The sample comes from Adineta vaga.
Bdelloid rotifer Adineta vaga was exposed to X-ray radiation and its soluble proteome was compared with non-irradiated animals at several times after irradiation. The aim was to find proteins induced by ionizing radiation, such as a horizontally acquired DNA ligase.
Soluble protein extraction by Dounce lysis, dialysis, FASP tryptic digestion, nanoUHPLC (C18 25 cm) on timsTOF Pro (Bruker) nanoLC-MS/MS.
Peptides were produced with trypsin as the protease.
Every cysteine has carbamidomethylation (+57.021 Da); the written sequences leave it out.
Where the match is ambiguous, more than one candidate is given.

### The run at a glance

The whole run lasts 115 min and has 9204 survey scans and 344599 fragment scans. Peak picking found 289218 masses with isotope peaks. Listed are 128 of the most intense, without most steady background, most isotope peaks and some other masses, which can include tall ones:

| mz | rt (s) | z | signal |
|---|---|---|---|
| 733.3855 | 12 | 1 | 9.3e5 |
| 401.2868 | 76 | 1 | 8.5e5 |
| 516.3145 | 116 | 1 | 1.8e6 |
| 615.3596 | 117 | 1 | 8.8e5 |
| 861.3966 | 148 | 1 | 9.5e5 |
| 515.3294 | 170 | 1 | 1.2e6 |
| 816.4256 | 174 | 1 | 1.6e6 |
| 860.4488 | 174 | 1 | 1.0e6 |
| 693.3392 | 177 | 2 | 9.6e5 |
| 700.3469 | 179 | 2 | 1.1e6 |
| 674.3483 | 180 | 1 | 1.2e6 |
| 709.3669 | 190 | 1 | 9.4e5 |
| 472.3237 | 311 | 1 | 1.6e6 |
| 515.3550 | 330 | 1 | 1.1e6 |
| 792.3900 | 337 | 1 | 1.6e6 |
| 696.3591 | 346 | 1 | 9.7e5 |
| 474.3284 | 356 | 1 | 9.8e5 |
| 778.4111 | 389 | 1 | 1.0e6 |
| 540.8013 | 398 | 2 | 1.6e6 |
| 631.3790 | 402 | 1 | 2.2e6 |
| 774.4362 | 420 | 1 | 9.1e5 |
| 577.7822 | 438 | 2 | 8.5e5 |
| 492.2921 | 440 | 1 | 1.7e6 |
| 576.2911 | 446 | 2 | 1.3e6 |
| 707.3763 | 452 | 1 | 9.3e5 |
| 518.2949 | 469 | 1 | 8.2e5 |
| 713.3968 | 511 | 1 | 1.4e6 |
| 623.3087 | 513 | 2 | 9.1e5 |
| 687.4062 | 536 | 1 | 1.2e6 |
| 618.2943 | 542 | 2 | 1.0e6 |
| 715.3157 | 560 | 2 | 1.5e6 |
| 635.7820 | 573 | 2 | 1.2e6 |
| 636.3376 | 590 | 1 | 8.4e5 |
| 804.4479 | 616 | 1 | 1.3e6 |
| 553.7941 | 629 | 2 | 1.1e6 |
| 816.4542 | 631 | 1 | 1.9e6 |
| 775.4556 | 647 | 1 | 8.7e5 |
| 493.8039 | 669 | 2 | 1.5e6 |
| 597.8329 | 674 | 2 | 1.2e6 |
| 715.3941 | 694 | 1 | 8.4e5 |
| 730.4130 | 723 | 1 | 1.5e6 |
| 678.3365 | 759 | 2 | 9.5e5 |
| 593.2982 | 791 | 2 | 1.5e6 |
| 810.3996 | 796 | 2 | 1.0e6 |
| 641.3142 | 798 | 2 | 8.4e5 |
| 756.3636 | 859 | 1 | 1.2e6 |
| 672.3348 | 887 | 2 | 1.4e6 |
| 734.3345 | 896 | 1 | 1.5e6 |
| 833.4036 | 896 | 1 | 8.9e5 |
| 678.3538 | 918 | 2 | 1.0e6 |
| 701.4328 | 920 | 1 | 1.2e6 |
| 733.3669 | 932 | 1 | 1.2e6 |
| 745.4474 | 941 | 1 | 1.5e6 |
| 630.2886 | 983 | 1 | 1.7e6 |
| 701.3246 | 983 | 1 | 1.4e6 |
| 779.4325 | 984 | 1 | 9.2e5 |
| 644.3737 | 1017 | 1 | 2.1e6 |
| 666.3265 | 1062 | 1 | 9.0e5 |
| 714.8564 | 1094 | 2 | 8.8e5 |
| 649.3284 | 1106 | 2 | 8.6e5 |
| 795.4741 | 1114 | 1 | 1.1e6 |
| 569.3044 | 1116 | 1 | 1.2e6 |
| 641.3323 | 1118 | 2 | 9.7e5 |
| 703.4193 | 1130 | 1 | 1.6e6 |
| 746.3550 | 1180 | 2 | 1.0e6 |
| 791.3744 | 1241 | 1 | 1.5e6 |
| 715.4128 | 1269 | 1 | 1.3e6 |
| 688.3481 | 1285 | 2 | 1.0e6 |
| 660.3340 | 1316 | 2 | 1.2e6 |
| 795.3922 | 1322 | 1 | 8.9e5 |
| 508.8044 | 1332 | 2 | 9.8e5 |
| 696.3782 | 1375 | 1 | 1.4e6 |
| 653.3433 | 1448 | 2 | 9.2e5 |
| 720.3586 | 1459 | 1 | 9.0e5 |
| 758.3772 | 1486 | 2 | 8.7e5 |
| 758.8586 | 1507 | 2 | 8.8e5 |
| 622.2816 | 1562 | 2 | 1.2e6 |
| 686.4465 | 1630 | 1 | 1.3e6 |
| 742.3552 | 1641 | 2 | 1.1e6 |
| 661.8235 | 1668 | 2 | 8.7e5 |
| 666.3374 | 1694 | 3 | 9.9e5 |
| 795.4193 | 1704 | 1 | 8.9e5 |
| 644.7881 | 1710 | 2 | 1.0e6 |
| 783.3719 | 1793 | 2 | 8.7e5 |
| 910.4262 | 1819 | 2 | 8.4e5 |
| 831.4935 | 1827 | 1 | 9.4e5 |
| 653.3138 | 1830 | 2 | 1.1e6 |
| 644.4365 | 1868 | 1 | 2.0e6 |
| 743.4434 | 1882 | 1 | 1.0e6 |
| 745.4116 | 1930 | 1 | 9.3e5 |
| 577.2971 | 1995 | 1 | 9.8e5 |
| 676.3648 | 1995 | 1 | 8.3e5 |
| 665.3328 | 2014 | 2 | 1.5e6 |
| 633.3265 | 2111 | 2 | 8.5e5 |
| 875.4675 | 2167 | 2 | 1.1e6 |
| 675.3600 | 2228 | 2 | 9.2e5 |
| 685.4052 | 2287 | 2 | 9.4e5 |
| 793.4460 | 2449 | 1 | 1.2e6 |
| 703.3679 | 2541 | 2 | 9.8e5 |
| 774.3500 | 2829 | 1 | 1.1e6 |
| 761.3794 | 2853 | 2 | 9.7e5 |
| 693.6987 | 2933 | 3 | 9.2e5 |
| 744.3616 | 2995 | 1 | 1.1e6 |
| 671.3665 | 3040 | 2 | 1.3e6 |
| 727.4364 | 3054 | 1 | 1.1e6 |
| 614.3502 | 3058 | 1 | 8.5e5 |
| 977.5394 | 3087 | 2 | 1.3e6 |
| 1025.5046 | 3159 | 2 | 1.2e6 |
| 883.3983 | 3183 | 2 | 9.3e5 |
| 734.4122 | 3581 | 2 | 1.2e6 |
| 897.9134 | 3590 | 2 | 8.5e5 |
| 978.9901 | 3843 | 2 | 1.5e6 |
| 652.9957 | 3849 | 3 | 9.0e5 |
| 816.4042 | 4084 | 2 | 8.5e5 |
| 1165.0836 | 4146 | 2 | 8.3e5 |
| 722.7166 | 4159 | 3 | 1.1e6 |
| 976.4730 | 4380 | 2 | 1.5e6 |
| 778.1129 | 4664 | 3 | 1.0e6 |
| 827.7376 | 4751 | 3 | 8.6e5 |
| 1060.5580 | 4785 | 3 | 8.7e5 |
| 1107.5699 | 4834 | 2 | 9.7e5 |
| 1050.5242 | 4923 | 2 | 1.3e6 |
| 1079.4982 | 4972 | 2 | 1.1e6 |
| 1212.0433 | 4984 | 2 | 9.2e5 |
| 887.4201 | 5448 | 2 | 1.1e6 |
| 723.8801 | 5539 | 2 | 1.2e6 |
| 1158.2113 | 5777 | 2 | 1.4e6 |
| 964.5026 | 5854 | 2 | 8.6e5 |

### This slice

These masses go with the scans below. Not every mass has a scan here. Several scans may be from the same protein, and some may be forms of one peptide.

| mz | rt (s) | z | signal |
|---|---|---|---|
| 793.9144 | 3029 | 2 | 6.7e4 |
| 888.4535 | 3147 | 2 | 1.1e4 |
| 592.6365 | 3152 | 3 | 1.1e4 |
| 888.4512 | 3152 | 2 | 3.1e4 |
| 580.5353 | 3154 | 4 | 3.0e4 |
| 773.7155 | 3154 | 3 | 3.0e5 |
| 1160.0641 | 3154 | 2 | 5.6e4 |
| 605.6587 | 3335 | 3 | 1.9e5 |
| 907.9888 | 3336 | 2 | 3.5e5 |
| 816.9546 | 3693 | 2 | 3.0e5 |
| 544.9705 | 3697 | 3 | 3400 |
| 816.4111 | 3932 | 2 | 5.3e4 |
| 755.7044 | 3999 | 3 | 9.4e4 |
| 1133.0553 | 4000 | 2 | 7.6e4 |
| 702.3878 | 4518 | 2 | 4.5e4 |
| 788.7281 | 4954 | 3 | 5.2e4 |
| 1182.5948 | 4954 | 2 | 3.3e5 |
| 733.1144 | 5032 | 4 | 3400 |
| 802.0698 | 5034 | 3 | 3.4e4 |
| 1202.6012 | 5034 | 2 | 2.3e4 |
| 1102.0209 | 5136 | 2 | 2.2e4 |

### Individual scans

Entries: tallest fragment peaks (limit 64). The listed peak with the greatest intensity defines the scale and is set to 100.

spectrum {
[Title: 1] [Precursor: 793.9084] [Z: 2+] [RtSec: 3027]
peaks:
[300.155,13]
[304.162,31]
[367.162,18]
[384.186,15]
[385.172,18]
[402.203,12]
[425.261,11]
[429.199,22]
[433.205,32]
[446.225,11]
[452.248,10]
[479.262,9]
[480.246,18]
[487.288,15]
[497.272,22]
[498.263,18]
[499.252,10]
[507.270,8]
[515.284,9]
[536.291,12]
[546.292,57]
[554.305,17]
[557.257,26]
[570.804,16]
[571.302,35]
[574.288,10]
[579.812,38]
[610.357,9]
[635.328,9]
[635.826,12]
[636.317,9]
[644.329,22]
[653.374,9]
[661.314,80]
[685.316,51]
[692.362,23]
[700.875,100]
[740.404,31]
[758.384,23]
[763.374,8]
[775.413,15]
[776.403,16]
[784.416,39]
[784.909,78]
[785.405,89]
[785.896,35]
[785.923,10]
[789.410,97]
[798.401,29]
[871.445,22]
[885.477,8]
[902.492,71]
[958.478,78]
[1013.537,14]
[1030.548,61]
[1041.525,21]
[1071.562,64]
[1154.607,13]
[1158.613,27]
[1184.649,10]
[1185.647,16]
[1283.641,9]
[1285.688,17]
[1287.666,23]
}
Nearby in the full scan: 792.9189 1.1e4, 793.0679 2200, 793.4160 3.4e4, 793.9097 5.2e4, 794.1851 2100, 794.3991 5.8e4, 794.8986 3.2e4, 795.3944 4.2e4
Peak identities: 700.875 y11(2+), 789.410 y6, 785.405 p-H2O(2+) iso1, 661.314 y5, 784.909 p-H2O(2+), 902.492 y7, 1030.548 y8, 546.292 y4, 685.316 b6, 579.812 y9(2+), 571.302 y9-NH3(2+), 433.205 y3, 304.162 y2, 798.401 b7, 1158.613 y9, 557.257 b5, 1287.666 y10, 692.362 y11-NH3(2+), 758.384 y12(2+), 429.199 b4, 644.329 y10(2+), 1041.525 b9, 570.804 y9-H2O(2+), 1013.537 y8-NH3, 1154.607 b10, 300.155 b3, 635.826 y10-NH3(2+), 499.252 internal LEQQ, 635.328 y10-H2O(2+), 1283.641 b11, 885.477 y7-NH3, 507.270 y8-NH3(2+)
First choice: ADLEQQIKDLEER
Posterior probability: 0.99
Probable second peptide in the scan: QTATIISMSVEHLR (2+), giving 425.261 y3, 515.284 b5, 554.305 y4, 653.374 y5, 740.404 y6, 871.445 y7, 958.478 y8, 1071.562 y9, 1184.649 y10, 1285.688 y11

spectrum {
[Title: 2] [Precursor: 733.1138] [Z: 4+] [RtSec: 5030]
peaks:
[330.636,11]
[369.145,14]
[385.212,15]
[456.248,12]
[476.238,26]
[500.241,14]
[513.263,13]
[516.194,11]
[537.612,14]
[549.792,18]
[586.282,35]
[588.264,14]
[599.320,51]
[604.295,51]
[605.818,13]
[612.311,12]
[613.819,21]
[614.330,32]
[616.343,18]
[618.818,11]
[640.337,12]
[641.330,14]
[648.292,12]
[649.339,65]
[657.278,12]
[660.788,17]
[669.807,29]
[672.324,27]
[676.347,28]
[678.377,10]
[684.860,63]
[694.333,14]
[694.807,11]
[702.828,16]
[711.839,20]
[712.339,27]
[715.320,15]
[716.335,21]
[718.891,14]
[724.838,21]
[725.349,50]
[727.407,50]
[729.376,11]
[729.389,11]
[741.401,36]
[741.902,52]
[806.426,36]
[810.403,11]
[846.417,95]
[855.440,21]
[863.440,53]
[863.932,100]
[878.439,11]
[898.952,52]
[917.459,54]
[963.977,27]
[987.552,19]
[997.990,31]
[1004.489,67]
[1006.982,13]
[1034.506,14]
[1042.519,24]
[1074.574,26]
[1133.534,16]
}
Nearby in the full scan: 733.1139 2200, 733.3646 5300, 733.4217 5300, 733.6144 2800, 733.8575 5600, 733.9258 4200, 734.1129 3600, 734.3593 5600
Peak identities: 846.417 y7, 1004.489 y9, 649.339 b11(2+), 684.860 b12(2+), 917.459 y8, 863.440 b15(2+), 741.902 b13(2+) iso1, 898.952 b16(2+), 599.320 b5, 604.295 y5, 727.407 b6, 741.401 b13(2+), 586.282 y5-H2O, 997.990 b18-H2O(2+), 676.347 b12-NH3(2+), 963.977 y18-H2O(2+), 476.238 y4, 1042.519 b19(2+), 613.819 b10(2+), 549.792 b9(2+), 1133.534 y10, 715.320 y6-H2O, 537.612 b14(3+), 1006.982 b18(2+), 640.337 b11-H2O(2+), 516.194 internal EQEE
First choice: RAELEKEELQAALEDAESALEQEEAK
Posterior probability: 0.99

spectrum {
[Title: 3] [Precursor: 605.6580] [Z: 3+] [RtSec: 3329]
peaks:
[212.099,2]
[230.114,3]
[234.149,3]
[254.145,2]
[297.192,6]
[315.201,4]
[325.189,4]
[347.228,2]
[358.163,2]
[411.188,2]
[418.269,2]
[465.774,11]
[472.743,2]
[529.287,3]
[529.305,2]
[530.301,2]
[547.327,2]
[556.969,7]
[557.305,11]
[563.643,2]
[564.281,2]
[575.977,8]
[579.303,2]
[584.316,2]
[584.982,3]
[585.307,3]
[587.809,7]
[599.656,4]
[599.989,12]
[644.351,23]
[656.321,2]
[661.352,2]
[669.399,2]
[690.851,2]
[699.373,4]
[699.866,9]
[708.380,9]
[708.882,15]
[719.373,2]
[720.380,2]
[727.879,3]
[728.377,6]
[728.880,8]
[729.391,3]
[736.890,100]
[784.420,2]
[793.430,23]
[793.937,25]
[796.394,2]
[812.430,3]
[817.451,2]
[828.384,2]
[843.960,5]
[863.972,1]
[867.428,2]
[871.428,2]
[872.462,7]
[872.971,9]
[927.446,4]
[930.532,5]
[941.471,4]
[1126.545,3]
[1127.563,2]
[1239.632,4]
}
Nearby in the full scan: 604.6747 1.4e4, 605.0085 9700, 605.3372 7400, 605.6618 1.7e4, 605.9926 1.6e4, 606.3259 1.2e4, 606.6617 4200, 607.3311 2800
Peak identities: 736.890 y13(2+), 793.937 y14(2+) iso1, 644.351 y11(2+), 793.430 y14(2+), 708.882 y12(2+) iso1, 599.989 p-NH3(3+), 465.774 y8(2+), 872.971 y16(2+) iso1, 708.380 y12(2+), 699.866 y12-NH3(2+), 728.880 y13-NH3(2+) iso1, 872.462 y16(2+), 587.809 y10(2+), 728.377 y13-NH3(2+), 930.532 y8, 843.960 y15(2+), 599.656 p-H2O(3+), 699.373 y12-H2O(2+), 325.189 b4-H2O, 230.114 b3, 234.149 y2, 727.879 y13-H2O(2+), 529.287 y14(3+), 358.163 internal LED, 690.851 b13-NH3(2+), 418.269 y4, 867.428 b9-H2O, 579.303 y10-NH3(2+), 784.420 y14-H2O(2+), 347.228 y3, 661.352 y6, 817.451 y7, 212.099 b3-H2O, 529.305 y5-NH3
First choice: AGTLGQLEDLRDQALSK
Posterior probability: 0.99

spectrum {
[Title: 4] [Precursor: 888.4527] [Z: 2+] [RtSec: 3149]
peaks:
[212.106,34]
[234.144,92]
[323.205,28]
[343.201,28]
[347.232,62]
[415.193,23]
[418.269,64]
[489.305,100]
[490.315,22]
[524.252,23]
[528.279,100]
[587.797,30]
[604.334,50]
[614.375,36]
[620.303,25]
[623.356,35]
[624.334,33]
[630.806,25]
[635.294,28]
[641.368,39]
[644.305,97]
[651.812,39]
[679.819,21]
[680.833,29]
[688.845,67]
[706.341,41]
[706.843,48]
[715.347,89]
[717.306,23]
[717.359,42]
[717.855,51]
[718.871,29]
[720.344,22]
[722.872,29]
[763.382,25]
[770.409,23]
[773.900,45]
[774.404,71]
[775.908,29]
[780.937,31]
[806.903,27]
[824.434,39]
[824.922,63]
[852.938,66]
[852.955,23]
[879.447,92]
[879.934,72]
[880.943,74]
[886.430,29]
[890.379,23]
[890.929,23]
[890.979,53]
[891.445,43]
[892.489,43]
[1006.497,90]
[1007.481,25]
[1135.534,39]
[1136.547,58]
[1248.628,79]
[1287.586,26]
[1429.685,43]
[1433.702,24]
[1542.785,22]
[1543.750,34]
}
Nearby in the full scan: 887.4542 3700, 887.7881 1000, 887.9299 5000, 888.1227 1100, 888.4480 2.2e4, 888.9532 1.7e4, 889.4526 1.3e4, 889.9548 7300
Peak identities: 489.305 y5, 528.279 b6, 644.305 b12(2+), 879.447 p-H2O(2+), 234.144 y2, 1006.497 y9, 715.347 b14(2+), 1248.628 y11, 879.934 p-NH3(2+), 774.404 y14(2+) iso1, 688.845 y12(2+), 852.938 y16(2+), 418.269 y4, 347.232 y3, 717.855 y13(2+) iso1, 604.334 y6, 706.843 b14-H2O(2+) iso1, 773.900 y14(2+), 1429.685 b14, 717.359 y13(2+), 706.341 b14-H2O(2+), 1135.534 y10, 824.434 y15(2+), 641.368 b7, 623.356 b7-H2O, 212.106 b3-H2O, 624.334 b7-NH3, 343.201 b4, 635.294 b12-H2O(2+), 1287.586 b12, 763.382 b15-NH3(2+), 1433.702 y13, 770.409 b8, 1542.785 b15, 679.819 b13(2+)
First choice: AGTLGQLEDMRDAALSK
Posterior probability: 0.99

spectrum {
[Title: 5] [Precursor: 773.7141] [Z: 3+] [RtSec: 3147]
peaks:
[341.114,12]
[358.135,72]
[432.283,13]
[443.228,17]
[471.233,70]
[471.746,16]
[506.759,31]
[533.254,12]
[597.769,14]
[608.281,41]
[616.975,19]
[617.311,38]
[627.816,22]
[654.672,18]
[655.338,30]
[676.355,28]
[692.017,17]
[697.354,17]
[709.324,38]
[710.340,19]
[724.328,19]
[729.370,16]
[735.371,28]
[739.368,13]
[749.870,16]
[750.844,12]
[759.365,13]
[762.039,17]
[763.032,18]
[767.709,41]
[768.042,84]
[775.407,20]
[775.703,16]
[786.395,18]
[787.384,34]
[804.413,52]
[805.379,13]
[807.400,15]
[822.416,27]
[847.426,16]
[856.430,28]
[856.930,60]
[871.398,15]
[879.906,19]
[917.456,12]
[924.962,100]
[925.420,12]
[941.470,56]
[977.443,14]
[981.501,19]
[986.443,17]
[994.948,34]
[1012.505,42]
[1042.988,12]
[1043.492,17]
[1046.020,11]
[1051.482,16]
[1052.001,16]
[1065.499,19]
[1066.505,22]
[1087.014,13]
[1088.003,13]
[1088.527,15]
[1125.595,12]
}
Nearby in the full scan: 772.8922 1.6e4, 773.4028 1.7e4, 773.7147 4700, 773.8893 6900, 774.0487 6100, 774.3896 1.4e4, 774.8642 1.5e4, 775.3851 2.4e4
Peak identities: 924.962 y16(2+), 768.042 p-NH3(3+), 358.135 b3, 471.233 y8(2+), 941.470 y8, 804.413 y7, 1012.505 y9, 767.709 p-H2O(3+), 608.281 b5, 709.324 b6, 787.384 y7-NH3, 994.948 b17(2+), 506.759 y9(2+), 735.371 y19(3+), 856.430 y15(2+), 676.355 y6, 822.416 b7, 627.816 y11(2+), 1066.505 b9 iso1, 879.906 b15(2+), 981.501 y17(2+), 1065.499 b9, 786.395 y7-H2O, 654.672 y17(3+), 986.443 b17-NH3(2+), 1043.492 b18-NH3(2+) iso1, 697.354 y18(3+), 1051.482 b18(2+), 847.426 y15-H2O(2+), 871.398 b15-NH3(2+), 597.769 b10(2+), 432.283 y4, 1087.014 b19(2+), 805.379 b7-NH3, 533.254 b9(2+), 1042.988 b18-NH3(2+), 1125.595 y10, 341.114 b3-NH3
First choice: DNQIHTLQDEIAHQDETIAK
Posterior probability: 0.99

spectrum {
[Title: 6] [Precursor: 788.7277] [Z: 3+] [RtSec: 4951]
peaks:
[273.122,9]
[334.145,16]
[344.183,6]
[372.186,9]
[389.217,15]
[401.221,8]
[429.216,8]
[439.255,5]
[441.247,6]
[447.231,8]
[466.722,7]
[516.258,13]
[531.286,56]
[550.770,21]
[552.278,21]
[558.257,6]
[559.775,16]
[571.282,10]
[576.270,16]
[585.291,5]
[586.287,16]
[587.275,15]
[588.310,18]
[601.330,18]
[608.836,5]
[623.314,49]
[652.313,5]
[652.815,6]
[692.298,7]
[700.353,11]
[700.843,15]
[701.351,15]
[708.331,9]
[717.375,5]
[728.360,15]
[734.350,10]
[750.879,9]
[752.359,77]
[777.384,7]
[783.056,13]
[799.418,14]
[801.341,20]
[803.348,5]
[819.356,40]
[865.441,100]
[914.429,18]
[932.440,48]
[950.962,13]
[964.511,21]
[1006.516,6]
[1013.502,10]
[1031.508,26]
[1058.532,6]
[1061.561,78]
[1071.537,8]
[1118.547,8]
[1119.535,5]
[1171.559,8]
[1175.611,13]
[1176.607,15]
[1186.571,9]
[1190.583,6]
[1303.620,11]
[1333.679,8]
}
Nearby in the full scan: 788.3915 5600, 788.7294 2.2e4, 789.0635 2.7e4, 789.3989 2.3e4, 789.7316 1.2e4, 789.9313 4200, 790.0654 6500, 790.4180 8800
Peak identities: 865.441 y8, 1061.561 y10, 752.359 y7, 531.286 y10(2+), 623.314 y6, 932.440 b8, 819.356 b7, 1031.508 b9, 552.278 y5, 964.511 y9, 801.341 b7-H2O, 588.310 y11(2+), 914.429 b8-H2O, 576.270 b5, 334.145 b3, 389.217 y4, 1176.607 y11 iso1, 950.962 y18-NH3(2+), 783.056 p-NH3(3+), 1175.611 y11, 1303.620 b12, 1013.502 b9-H2O, 734.350 y7-H2O, 372.186 y4-NH3, 273.122 internal SAN, 1171.559 b11-H2O, 1118.547 b10, 447.231 b4, 429.216 b4-H2O, 1333.679 y13, 558.257 b5-H2O, 344.183 internal TLE, 439.255 internal PVLE
First choice: TMTLEDQIVSANPVLEAYGNAK
Posterior probability: 0.99

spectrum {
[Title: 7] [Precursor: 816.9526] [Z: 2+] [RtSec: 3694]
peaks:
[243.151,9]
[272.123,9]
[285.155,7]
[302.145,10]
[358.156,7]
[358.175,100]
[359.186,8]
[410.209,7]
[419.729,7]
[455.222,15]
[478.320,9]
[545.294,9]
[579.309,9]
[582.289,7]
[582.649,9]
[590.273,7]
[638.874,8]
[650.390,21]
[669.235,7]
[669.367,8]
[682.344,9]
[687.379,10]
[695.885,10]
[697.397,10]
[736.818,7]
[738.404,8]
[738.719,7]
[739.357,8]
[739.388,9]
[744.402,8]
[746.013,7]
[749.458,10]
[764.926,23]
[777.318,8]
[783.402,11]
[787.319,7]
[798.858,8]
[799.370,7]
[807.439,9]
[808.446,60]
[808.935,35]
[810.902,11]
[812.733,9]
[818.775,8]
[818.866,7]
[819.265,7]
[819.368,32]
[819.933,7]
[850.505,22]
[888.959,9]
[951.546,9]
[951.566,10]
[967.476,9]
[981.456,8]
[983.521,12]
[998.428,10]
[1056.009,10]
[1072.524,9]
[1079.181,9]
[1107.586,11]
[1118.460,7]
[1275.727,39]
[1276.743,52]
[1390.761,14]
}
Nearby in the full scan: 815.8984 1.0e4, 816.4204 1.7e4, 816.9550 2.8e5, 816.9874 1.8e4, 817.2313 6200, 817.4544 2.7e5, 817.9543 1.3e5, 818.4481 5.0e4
Peak identities: 358.175 b3, 808.446 p-NH3(2+), 1275.727 y12, 850.505 y8, 650.390 y6, 455.222 b4, 1390.761 y13, 983.521 b9, 783.402 b7, 695.885 y13(2+), 687.379 y13-NH3(2+), 749.458 y7, 682.344 b6, 951.546 y9
First choice: NKDPINTTVATLFAK
Posterior probability: 0.99

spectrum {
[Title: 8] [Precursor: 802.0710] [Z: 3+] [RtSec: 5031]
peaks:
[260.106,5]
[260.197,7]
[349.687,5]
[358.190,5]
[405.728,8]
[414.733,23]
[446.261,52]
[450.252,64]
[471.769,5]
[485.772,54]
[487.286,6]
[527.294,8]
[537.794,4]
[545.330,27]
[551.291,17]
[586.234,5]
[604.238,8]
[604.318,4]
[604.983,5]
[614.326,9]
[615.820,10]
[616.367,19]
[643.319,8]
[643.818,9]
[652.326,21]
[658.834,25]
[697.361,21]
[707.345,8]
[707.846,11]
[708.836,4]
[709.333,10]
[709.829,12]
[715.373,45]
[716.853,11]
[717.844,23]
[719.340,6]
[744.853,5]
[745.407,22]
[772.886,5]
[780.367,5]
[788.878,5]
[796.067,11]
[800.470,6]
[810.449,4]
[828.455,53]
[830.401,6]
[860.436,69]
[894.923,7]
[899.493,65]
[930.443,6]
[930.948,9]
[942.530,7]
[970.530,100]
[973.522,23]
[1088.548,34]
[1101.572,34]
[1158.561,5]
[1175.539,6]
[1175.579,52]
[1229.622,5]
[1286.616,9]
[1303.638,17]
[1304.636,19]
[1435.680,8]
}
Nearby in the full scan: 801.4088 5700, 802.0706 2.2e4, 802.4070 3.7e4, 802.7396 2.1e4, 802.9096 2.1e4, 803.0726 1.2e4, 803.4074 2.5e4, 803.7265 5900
Peak identities: 970.530 b9, 860.436 y8, 899.493 b8, 450.252 b8(2+), 485.772 b9(2+), 828.455 b7, 446.261 y4, 715.373 b6, 1088.548 y10, 545.330 y5, 658.834 b12(2+), 973.522 y9, 414.733 b7(2+), 717.844 y13(2+), 745.407 y7, 697.361 b6-H2O, 616.367 y6, 709.829 y13-NH3(2+) iso1, 796.067 p-H2O(3+), 707.846 b13-H2O(2+) iso1, 709.333 y13-NH3(2+), 614.326 b5, 930.948 y18-NH3(2+), 527.294 b4, 707.345 b13-H2O(2+), 405.728 b7-H2O(2+), 894.923 b16(2+), 260.197 y2, 942.530 a9, 830.401 b15(2+), 930.443 b17(2+), 358.190 b6(2+), 772.886 b14(2+), 780.367 y15-NH3(2+), 744.853 y14-NH3(2+), 788.878 y15(2+), 810.449 b7-H2O, 708.836 y13-H2O(2+)
First choice: RQLESTIAAM[Oxidation]QADLDEAVGELK
Posterior probability: 0.99

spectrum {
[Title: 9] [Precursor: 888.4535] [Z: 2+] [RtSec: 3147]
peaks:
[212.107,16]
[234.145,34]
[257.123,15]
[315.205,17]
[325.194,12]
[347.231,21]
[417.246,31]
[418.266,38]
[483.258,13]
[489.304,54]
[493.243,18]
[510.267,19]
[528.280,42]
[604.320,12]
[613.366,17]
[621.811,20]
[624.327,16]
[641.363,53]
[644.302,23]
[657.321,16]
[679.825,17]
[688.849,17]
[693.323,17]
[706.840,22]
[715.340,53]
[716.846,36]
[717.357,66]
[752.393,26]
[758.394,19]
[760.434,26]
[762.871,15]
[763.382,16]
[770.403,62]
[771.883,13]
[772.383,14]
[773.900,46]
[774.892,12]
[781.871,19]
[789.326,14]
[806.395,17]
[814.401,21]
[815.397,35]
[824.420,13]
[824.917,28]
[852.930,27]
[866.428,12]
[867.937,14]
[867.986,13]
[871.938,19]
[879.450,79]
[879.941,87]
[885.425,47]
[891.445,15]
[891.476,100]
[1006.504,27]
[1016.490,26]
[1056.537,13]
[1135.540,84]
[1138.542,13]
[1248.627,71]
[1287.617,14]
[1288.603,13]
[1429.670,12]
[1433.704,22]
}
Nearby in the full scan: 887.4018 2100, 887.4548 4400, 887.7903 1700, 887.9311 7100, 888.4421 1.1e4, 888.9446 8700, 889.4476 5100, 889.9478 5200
Same precursor as scan 4 and at about the same time. Recurring here: that scan's y10, y11, y12(2+), y13, y13(2+), y14(2+), y15(2+) and y16(2+).
Peak identities: 891.476 y8, 879.941 p-NH3(2+), 1135.540 y10, 879.450 p-H2O(2+), 1248.627 y11, 717.357 y13(2+), 770.403 b8, 489.304 y5, 715.340 b14(2+), 641.363 b7, 885.425 b9, 773.900 y14(2+), 528.280 b6, 418.266 y4, 815.397 b16(2+), 234.145 y2, 852.930 y16(2+), 1006.504 y9, 752.393 b8-H2O, 760.434 y7, 1016.490 b10, 644.302 b12(2+), 706.840 b14-NH3(2+), 1433.704 y13, 347.231 y3, 510.267 b6-H2O, 679.825 b13(2+), 806.395 b16-H2O(2+), 613.366 a7, 688.849 y12(2+), 212.107 b3-H2O, 624.327 b7-NH3, 763.382 b15-NH3(2+), 762.871 b15-H2O(2+), 1287.617 b12, 772.383 b15(2+) iso1, 771.883 b15(2+), 824.420 y15(2+), 604.320 y6, 1429.670 b14, 325.194 b4-H2O
First choice: AGTLGQLEDMRDAALSK
Posterior probability: 0.99

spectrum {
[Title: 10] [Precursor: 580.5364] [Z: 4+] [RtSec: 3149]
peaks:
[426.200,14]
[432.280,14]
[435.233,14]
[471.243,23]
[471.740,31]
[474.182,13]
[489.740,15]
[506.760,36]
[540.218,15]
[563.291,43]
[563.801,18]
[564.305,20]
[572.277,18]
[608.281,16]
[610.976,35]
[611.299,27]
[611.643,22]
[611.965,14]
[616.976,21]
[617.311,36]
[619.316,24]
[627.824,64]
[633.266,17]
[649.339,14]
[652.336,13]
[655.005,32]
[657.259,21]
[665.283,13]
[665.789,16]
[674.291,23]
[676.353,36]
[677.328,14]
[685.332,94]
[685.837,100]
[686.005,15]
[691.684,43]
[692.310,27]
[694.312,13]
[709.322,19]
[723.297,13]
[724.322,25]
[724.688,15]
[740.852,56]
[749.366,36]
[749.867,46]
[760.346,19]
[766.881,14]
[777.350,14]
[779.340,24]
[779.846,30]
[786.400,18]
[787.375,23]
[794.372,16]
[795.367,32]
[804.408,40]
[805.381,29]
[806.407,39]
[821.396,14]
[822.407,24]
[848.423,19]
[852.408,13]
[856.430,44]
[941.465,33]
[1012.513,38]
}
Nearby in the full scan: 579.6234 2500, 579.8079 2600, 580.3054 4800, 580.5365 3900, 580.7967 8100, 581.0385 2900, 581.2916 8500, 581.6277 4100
The same neutral mass as scan 5, in a different charge state and at about the same time. Shared peaks include that scan's y6, y7, y8, y8(2+), y9, y9(2+), y11(2+) and y15(2+).
Peak identities: 685.837 y12(2+) iso1, 685.332 y12(2+), 627.824 y11(2+), 740.852 y13-NH3(2+), 749.867 y13(2+) iso1, 856.430 y15(2+), 563.291 y10(2+), 804.408 y7, 1012.513 y9, 749.366 y13(2+), 617.311 y16(3+) iso1, 506.760 y9(2+), 676.353 y6, 941.465 y8, 805.381 b7-NH3, 692.310 b6-NH3, 619.316 y11-NH3(2+), 822.407 b7, 471.243 y8(2+), 787.375 y7-NH3, 616.976 y16(3+), 709.322 b6, 786.400 y7-H2O, 608.281 b5, 432.280 y4, 474.182 internal QDET
First choice: DNQIHTLQDEIAHQDETIAK
Posterior probability: 0.99

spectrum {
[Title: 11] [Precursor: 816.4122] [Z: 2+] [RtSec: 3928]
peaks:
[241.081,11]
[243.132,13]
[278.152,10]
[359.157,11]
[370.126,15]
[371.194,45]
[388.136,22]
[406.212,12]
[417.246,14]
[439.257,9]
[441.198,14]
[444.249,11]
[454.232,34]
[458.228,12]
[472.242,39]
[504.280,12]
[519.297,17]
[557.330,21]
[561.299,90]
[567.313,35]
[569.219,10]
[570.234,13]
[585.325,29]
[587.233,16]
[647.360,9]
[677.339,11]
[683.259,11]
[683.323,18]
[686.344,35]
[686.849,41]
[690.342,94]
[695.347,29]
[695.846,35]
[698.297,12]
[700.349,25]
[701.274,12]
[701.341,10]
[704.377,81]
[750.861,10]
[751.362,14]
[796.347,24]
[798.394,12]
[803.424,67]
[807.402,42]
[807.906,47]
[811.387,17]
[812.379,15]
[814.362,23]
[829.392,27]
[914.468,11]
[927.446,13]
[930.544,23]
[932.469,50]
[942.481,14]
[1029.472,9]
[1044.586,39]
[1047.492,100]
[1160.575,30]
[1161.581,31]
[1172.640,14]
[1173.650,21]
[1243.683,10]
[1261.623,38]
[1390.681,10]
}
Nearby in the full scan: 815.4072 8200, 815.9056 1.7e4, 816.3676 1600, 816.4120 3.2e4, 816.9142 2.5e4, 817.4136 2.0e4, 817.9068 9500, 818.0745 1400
Peak identities: 1047.492 y9, 690.342 y6, 561.299 y5, 803.424 y7, 932.469 y8, 807.906 p-NH3(2+), 371.194 b3, 807.402 p-H2O(2+), 686.849 y12-H2O(2+) iso1, 472.242 b4, 1261.623 y11, 695.846 y12(2+) iso1, 567.313 b5-H2O, 686.344 y12-H2O(2+), 454.232 b4-H2O, 1161.581 y10 iso1, 1160.575 y10, 695.347 y12(2+), 585.325 b5, 829.392 b7, 700.349 b6, 557.330 a5, 683.323 b6-NH3, 811.387 b7-H2O, 812.379 b7-NH3, 751.362 y13-NH3(2+), 417.246 y3, 942.481 b8, 243.132 b2, 458.228 y8-NH3(2+), 504.280 y4, 359.157 internal EQT, 914.468 y8-H2O, 750.861 y13-H2O(2+), 1029.472 y9-H2O
First choice: LEQTLDELEGSLER
Posterior probability: 0.50
Alternatives: LEQTLDEIEGSLER 0.50
Mass alone cannot separate the I and L versions.
Probable second peptide in the scan: EEEAQNLLGQLQMK (2+), giving 278.152 y2, 388.136 b3, 406.212 y3, 519.297 y4, 587.233 b5, 701.274 b6, 704.377 y6, 814.362 b7, 927.446 b8, 930.544 y8, 1044.586 y9, 1172.640 y10, 1243.683 y11

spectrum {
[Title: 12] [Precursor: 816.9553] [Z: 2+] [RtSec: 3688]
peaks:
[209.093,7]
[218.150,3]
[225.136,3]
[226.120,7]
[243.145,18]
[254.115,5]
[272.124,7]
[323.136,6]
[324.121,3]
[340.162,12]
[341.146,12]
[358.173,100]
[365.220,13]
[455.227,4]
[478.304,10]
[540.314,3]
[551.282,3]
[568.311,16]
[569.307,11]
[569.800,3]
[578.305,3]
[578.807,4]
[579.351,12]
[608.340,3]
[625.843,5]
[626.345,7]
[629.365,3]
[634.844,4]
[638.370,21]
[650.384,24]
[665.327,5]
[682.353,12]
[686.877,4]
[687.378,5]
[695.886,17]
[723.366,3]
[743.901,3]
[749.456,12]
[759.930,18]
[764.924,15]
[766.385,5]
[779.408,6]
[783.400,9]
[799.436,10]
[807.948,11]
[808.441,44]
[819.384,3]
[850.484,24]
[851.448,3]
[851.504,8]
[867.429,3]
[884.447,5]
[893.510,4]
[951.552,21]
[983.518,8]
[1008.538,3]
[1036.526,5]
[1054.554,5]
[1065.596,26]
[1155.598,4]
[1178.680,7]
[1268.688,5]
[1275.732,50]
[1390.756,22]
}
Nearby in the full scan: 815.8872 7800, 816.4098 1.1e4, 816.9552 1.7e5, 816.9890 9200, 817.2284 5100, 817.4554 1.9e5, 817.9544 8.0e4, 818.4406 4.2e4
Same precursor as scan 7 and at about the same time. The peaks in common include that scan's b7, b9, y6, y7, y9, y12, y13 and y13(2+).
Peak identities: 358.173 b3, 1275.732 y12, 808.441 p-NH3(2+), 1065.596 y10, 650.384 y6, 1390.756 y13, 638.370 y12(2+), 951.552 y9, 759.930 y14(2+), 243.145 b2, 695.886 y13(2+), 568.311 b5, 365.220 y3, 340.162 b3-H2O, 341.146 b3-NH3, 579.351 y5, 749.456 y7, 682.353 b6, 807.948 p-H2O(2+), 478.304 y4, 783.400 b7, 983.518 b9, 226.120 b2-NH3, 626.345 b12-H2O(2+) iso1, 1178.680 y11, 1054.554 b10, 687.378 y13-H2O(2+) iso1, 884.447 b8, 625.843 b12-H2O(2+), 665.327 b6-NH3, 1268.688 b12, 455.227 b4, 1155.598 b11, 578.807 b11(2+) iso1, 634.844 b12(2+), 686.877 y13-H2O(2+), 540.314 a5, 743.901 b14(2+), 225.136 b2-H2O, 578.305 b11(2+), 867.429 b8-NH3, 629.365 y12-H2O(2+), 218.150 y2, 551.282 b5-NH3
First choice: NKDPINTTVATLFAK
Posterior probability: 0.99

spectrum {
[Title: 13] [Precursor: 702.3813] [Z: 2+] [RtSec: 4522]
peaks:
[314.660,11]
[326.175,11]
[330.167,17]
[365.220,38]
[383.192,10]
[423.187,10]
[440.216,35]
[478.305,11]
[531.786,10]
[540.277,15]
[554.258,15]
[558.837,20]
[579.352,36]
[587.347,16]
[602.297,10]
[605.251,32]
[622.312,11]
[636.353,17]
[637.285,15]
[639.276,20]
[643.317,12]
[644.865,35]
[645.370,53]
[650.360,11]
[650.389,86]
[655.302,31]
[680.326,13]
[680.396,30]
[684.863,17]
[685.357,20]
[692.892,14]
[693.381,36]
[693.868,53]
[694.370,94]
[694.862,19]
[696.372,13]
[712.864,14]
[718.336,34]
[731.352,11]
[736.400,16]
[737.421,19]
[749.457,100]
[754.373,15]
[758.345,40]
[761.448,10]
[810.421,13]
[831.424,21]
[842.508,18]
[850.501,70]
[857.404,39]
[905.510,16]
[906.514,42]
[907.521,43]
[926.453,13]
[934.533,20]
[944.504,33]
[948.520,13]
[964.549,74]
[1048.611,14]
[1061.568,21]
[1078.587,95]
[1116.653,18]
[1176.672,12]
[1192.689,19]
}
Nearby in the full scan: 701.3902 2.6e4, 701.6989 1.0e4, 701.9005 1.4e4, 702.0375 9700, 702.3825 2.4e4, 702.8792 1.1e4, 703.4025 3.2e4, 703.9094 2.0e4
Peak identities: 749.457 y7, 1078.587 y10, 650.389 y6, 964.549 y9, 850.501 y8, 645.370 y12(2+) iso1, 693.868 p-NH3(2+), 365.220 y3, 693.381 p-H2O(2+), 579.352 y5, 644.865 y12(2+), 440.216 b4, 655.302 b6, 1061.568 y10-NH3, 636.353 y12-NH3(2+), 587.347 y11-H2O(2+), 637.285 b6-H2O, 754.373 b7, 554.258 b5, 540.277 internal PINNT, 926.453 b9, 478.305 y4, 326.175 b3, 423.187 b4-NH3
First choice: DPINNTVATLFAK
Posterior probability: 0.99
Probable second peptide in the scan: SLEMLILDEADR (2+), giving 330.167 b3, 605.251 y5, 718.336 y6, 831.424 y7, 944.504 y8

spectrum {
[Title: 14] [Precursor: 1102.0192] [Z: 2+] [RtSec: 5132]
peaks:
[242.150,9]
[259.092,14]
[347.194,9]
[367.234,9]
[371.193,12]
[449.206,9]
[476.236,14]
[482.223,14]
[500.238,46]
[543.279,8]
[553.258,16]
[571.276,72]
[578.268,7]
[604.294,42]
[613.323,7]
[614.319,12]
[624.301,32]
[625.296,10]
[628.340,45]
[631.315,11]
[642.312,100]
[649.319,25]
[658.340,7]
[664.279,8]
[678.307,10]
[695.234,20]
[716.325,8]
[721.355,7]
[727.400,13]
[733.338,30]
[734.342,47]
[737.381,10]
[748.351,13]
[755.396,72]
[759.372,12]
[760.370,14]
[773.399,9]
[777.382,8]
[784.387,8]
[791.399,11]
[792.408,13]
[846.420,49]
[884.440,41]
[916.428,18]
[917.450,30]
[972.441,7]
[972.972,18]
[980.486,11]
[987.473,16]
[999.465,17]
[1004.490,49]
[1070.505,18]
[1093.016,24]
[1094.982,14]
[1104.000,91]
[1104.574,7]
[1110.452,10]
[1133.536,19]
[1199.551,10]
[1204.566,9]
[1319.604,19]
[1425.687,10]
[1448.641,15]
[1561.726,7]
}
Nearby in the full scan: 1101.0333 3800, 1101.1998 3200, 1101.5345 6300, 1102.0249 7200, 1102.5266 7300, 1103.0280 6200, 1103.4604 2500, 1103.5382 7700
Against scan 2, the neutral mass is about 726.40 Da lighter. Shared peaks include that scan's y4, y5, y7, y8, y9 and y10.
Peak identities: 642.312 b6, 571.276 b5, 755.396 b7, 846.420 y7, 1004.490 y9, 500.238 b4, 604.294 y5, 884.440 b8, 624.301 b6-H2O, 733.338 y6, 917.450 y8, 1093.016 p-H2O(2+), 1319.604 y12, 1133.536 y10, 916.428 y17(2+), 1070.505 b10, 972.972 y18(2+), 999.465 b9, 553.258 b5-H2O, 987.473 y9-NH3, 1448.641 y13, 482.223 b4-H2O, 259.092 b2, 476.236 y4, 727.400 a7, 614.319 a6, 371.193 internal ELQ, 737.381 b7-H2O, 1199.551 b11, 1204.566 y11, 347.194 y3, 242.150 internal LQ, 543.279 a5, 1561.726 y14
First choice: EELQAALEDAESALEQEEAK
Posterior probability: 0.99

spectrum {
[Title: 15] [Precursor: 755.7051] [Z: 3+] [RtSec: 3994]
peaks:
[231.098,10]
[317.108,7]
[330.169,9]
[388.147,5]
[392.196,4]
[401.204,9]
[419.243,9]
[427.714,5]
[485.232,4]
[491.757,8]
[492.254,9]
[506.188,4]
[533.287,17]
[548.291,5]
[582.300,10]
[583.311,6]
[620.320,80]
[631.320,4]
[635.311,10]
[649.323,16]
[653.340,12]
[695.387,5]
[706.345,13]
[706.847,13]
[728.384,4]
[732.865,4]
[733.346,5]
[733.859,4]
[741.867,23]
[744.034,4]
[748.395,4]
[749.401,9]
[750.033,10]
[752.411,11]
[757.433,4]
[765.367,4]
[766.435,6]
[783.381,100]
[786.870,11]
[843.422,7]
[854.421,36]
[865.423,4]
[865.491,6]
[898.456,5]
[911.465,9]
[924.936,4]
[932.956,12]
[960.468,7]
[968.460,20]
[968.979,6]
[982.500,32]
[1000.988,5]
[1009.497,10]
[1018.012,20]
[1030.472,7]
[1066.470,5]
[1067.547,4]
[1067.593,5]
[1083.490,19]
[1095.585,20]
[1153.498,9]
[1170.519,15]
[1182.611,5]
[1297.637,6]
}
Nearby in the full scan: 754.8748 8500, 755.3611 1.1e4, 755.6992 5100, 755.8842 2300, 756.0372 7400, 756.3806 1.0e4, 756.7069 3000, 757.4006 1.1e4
Peak identities: 783.381 y6, 620.320 y5, 854.421 y7, 982.500 b9, 741.867 b14(2+), 1095.585 b10, 968.460 y8, 1018.012 y18(2+), 1083.490 y9, 533.287 y4, 649.323 b12(2+), 1170.519 y10, 706.847 b13(2+) iso1, 706.345 b13(2+), 932.956 y16(2+), 750.033 p-NH3(3+), 231.098 b2, 1009.497 y18-NH3(2+), 635.311 b6, 582.300 internal PHLYA, 911.465 b8, 419.243 y3, 1153.498 y10-NH3, 401.204 b4, 330.169 b3, 491.757 b9(2+), 317.108 internal SDN, 1297.637 b12, 1182.611 b11, 1066.470 y9-NH3, 695.387 internal PHLYAI, 388.147 internal SDNA, 548.291 b10(2+), 733.346 b14-NH3(2+), 1067.593 a10, 427.714 y7(2+), 732.865 b14-H2O(2+), 392.196 y6(2+), 748.395 b7, 765.367 y6-H2O
First choice: TEVAPHLYAISDNAYSNMLR
Posterior probability: 0.99

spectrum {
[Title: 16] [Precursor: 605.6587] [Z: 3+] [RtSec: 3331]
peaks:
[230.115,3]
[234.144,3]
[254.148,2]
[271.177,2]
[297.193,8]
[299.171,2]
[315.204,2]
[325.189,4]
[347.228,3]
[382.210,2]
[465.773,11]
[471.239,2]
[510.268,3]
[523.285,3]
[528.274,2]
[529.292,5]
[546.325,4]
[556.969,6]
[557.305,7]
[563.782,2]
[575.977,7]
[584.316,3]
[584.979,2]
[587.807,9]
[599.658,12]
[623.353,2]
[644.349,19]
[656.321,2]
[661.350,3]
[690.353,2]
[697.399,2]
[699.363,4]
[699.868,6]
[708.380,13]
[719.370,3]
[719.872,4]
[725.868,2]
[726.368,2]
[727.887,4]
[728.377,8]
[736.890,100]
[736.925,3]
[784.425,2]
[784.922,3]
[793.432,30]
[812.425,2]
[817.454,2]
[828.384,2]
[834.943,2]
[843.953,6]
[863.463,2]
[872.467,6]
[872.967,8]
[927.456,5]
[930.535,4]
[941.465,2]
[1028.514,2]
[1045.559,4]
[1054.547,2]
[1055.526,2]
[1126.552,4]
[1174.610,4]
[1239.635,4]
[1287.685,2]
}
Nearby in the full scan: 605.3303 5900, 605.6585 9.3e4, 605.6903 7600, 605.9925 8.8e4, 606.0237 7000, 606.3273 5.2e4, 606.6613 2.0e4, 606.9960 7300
Same precursor as scan 3 and at about the same time. The peaks in common include that scan's y8(2+), y10(2+), y11(2+), y12(2+), y13(2+), y14(2+), y15(2+) and y16(2+).
Peak identities: 736.890 y13(2+), 793.432 y14(2+), 644.349 y11(2+), 708.380 y12(2+), 599.658 p-H2O(3+), 465.773 y8(2+), 587.807 y10(2+), 728.377 y13-NH3(2+), 872.967 y16(2+) iso1, 872.467 y16(2+), 699.868 y12-NH3(2+), 843.953 y15(2+), 529.292 y5-NH3, 1045.559 y9, 546.325 y5, 325.189 b4-H2O, 1174.610 y10, 699.363 b13(2+), 930.535 y8, 727.887 y13-H2O(2+), 523.285 y9(2+), 347.228 y3, 230.115 b3, 784.922 y14-NH3(2+), 234.144 y2, 661.350 y6, 510.268 b6-H2O, 784.425 y14-H2O(2+), 1287.685 y11, 863.463 y16-H2O(2+), 299.171 internal LGQ, 726.368 b14-NH3(2+), 382.210 b5-H2O, 528.274 b6, 834.943 b16(2+), 725.868 b14-H2O(2+), 817.454 y7, 690.353 b13-H2O(2+), 623.353 b7-H2O
First choice: AGTLGQLEDLRDQALSK
Posterior probability: 0.99

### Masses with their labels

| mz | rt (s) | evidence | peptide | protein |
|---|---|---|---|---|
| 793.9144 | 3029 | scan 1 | ADLEQQIKDLEER | a variant or close relative of Myosin heavy chain (A0A814KYG7) |
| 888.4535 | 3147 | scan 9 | AGTLGQLEDMRDAALSK | a variant or close relative of Myosin heavy chain (A0A814KYG7) |
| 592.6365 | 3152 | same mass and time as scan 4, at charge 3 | AGTLGQLEDMRDAALSK | a variant or close relative of Myosin heavy chain (A0A814KYG7) |
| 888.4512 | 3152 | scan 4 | AGTLGQLEDMRDAALSK | a variant or close relative of Myosin heavy chain (A0A814KYG7) |
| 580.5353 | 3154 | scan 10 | DNQIHTLQDEIAHQDETIAK | a variant or close relative of Myosin heavy chain (A0A814KYG7) |
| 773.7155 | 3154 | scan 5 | DNQIHTLQDEIAHQDETIAK | a variant or close relative of Myosin heavy chain (A0A814KYG7) |
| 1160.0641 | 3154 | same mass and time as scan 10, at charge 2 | DNQIHTLQDEIAHQDETIAK | a variant or close relative of Myosin heavy chain (A0A814KYG7) |
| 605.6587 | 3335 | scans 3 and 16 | AGTLGQLEDLRDQALSK | a variant or close relative of Myosin heavy chain (A0A814KYG7) |
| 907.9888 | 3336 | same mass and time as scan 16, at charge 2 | AGTLGQLEDLRDQALSK | a variant or close relative of Myosin heavy chain (A0A814KYG7) |
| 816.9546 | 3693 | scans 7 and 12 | NKDPINTTVATLFAK | a variant or close relative of Myosin heavy chain (A0A814KYG7) |
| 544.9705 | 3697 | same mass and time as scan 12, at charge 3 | NKDPINTTVATLFAK | a variant or close relative of Myosin heavy chain (A0A814KYG7) |
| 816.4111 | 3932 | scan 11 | LEQTLDELEGSLER (I or L uncertain) | a variant or close relative of Myosin heavy chain (A0A814KYG7) |
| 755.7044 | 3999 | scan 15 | TEVAPHLYAISDNAYSNMLR | a variant or close relative of Myosin heavy chain (A0A814KYG7) |
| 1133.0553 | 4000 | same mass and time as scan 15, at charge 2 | TEVAPHLYAISDNAYSNMLR | a variant or close relative of Myosin heavy chain (A0A814KYG7) |
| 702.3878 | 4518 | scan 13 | DPINNTVATLFAK | a variant or close relative of Myosin heavy chain (A0A814KYG7) |
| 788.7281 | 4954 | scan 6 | TMTLEDQIVSANPVLEAYGNAK | a variant or close relative of Myosin heavy chain (A0A814KYG7) |
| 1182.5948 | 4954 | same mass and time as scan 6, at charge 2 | TMTLEDQIVSANPVLEAYGNAK | a variant or close relative of Myosin heavy chain (A0A814KYG7) |
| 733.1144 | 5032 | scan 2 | RAELEKEELQAALEDAESALEQEEAK | a variant or close relative of Myosin heavy chain (A0A814KYG7) |
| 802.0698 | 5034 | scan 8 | RQLESTIAAM[Oxidation]QADLDEAVGELK | a variant or close relative of Myosin heavy chain (A0A814KYG7) |
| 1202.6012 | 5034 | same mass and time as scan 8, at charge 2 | RQLESTIAAM[Oxidation]QADLDEAVGELK | a variant or close relative of Myosin heavy chain (A0A814KYG7) |
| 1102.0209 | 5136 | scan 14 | EELQAALEDAESALEQEEAK | a variant or close relative of Myosin heavy chain (A0A814KYG7) |

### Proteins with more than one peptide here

- Scans 1, 2, 3, 4, 5, 6, 7, 8, 9, 10, 11, 12, 13, 14, 15 and 16: 12 peptides of Myosin heavy chain (EDS130_LOCUS17796, A0A814KYG7, Adineta ricciae) or of its close relatives.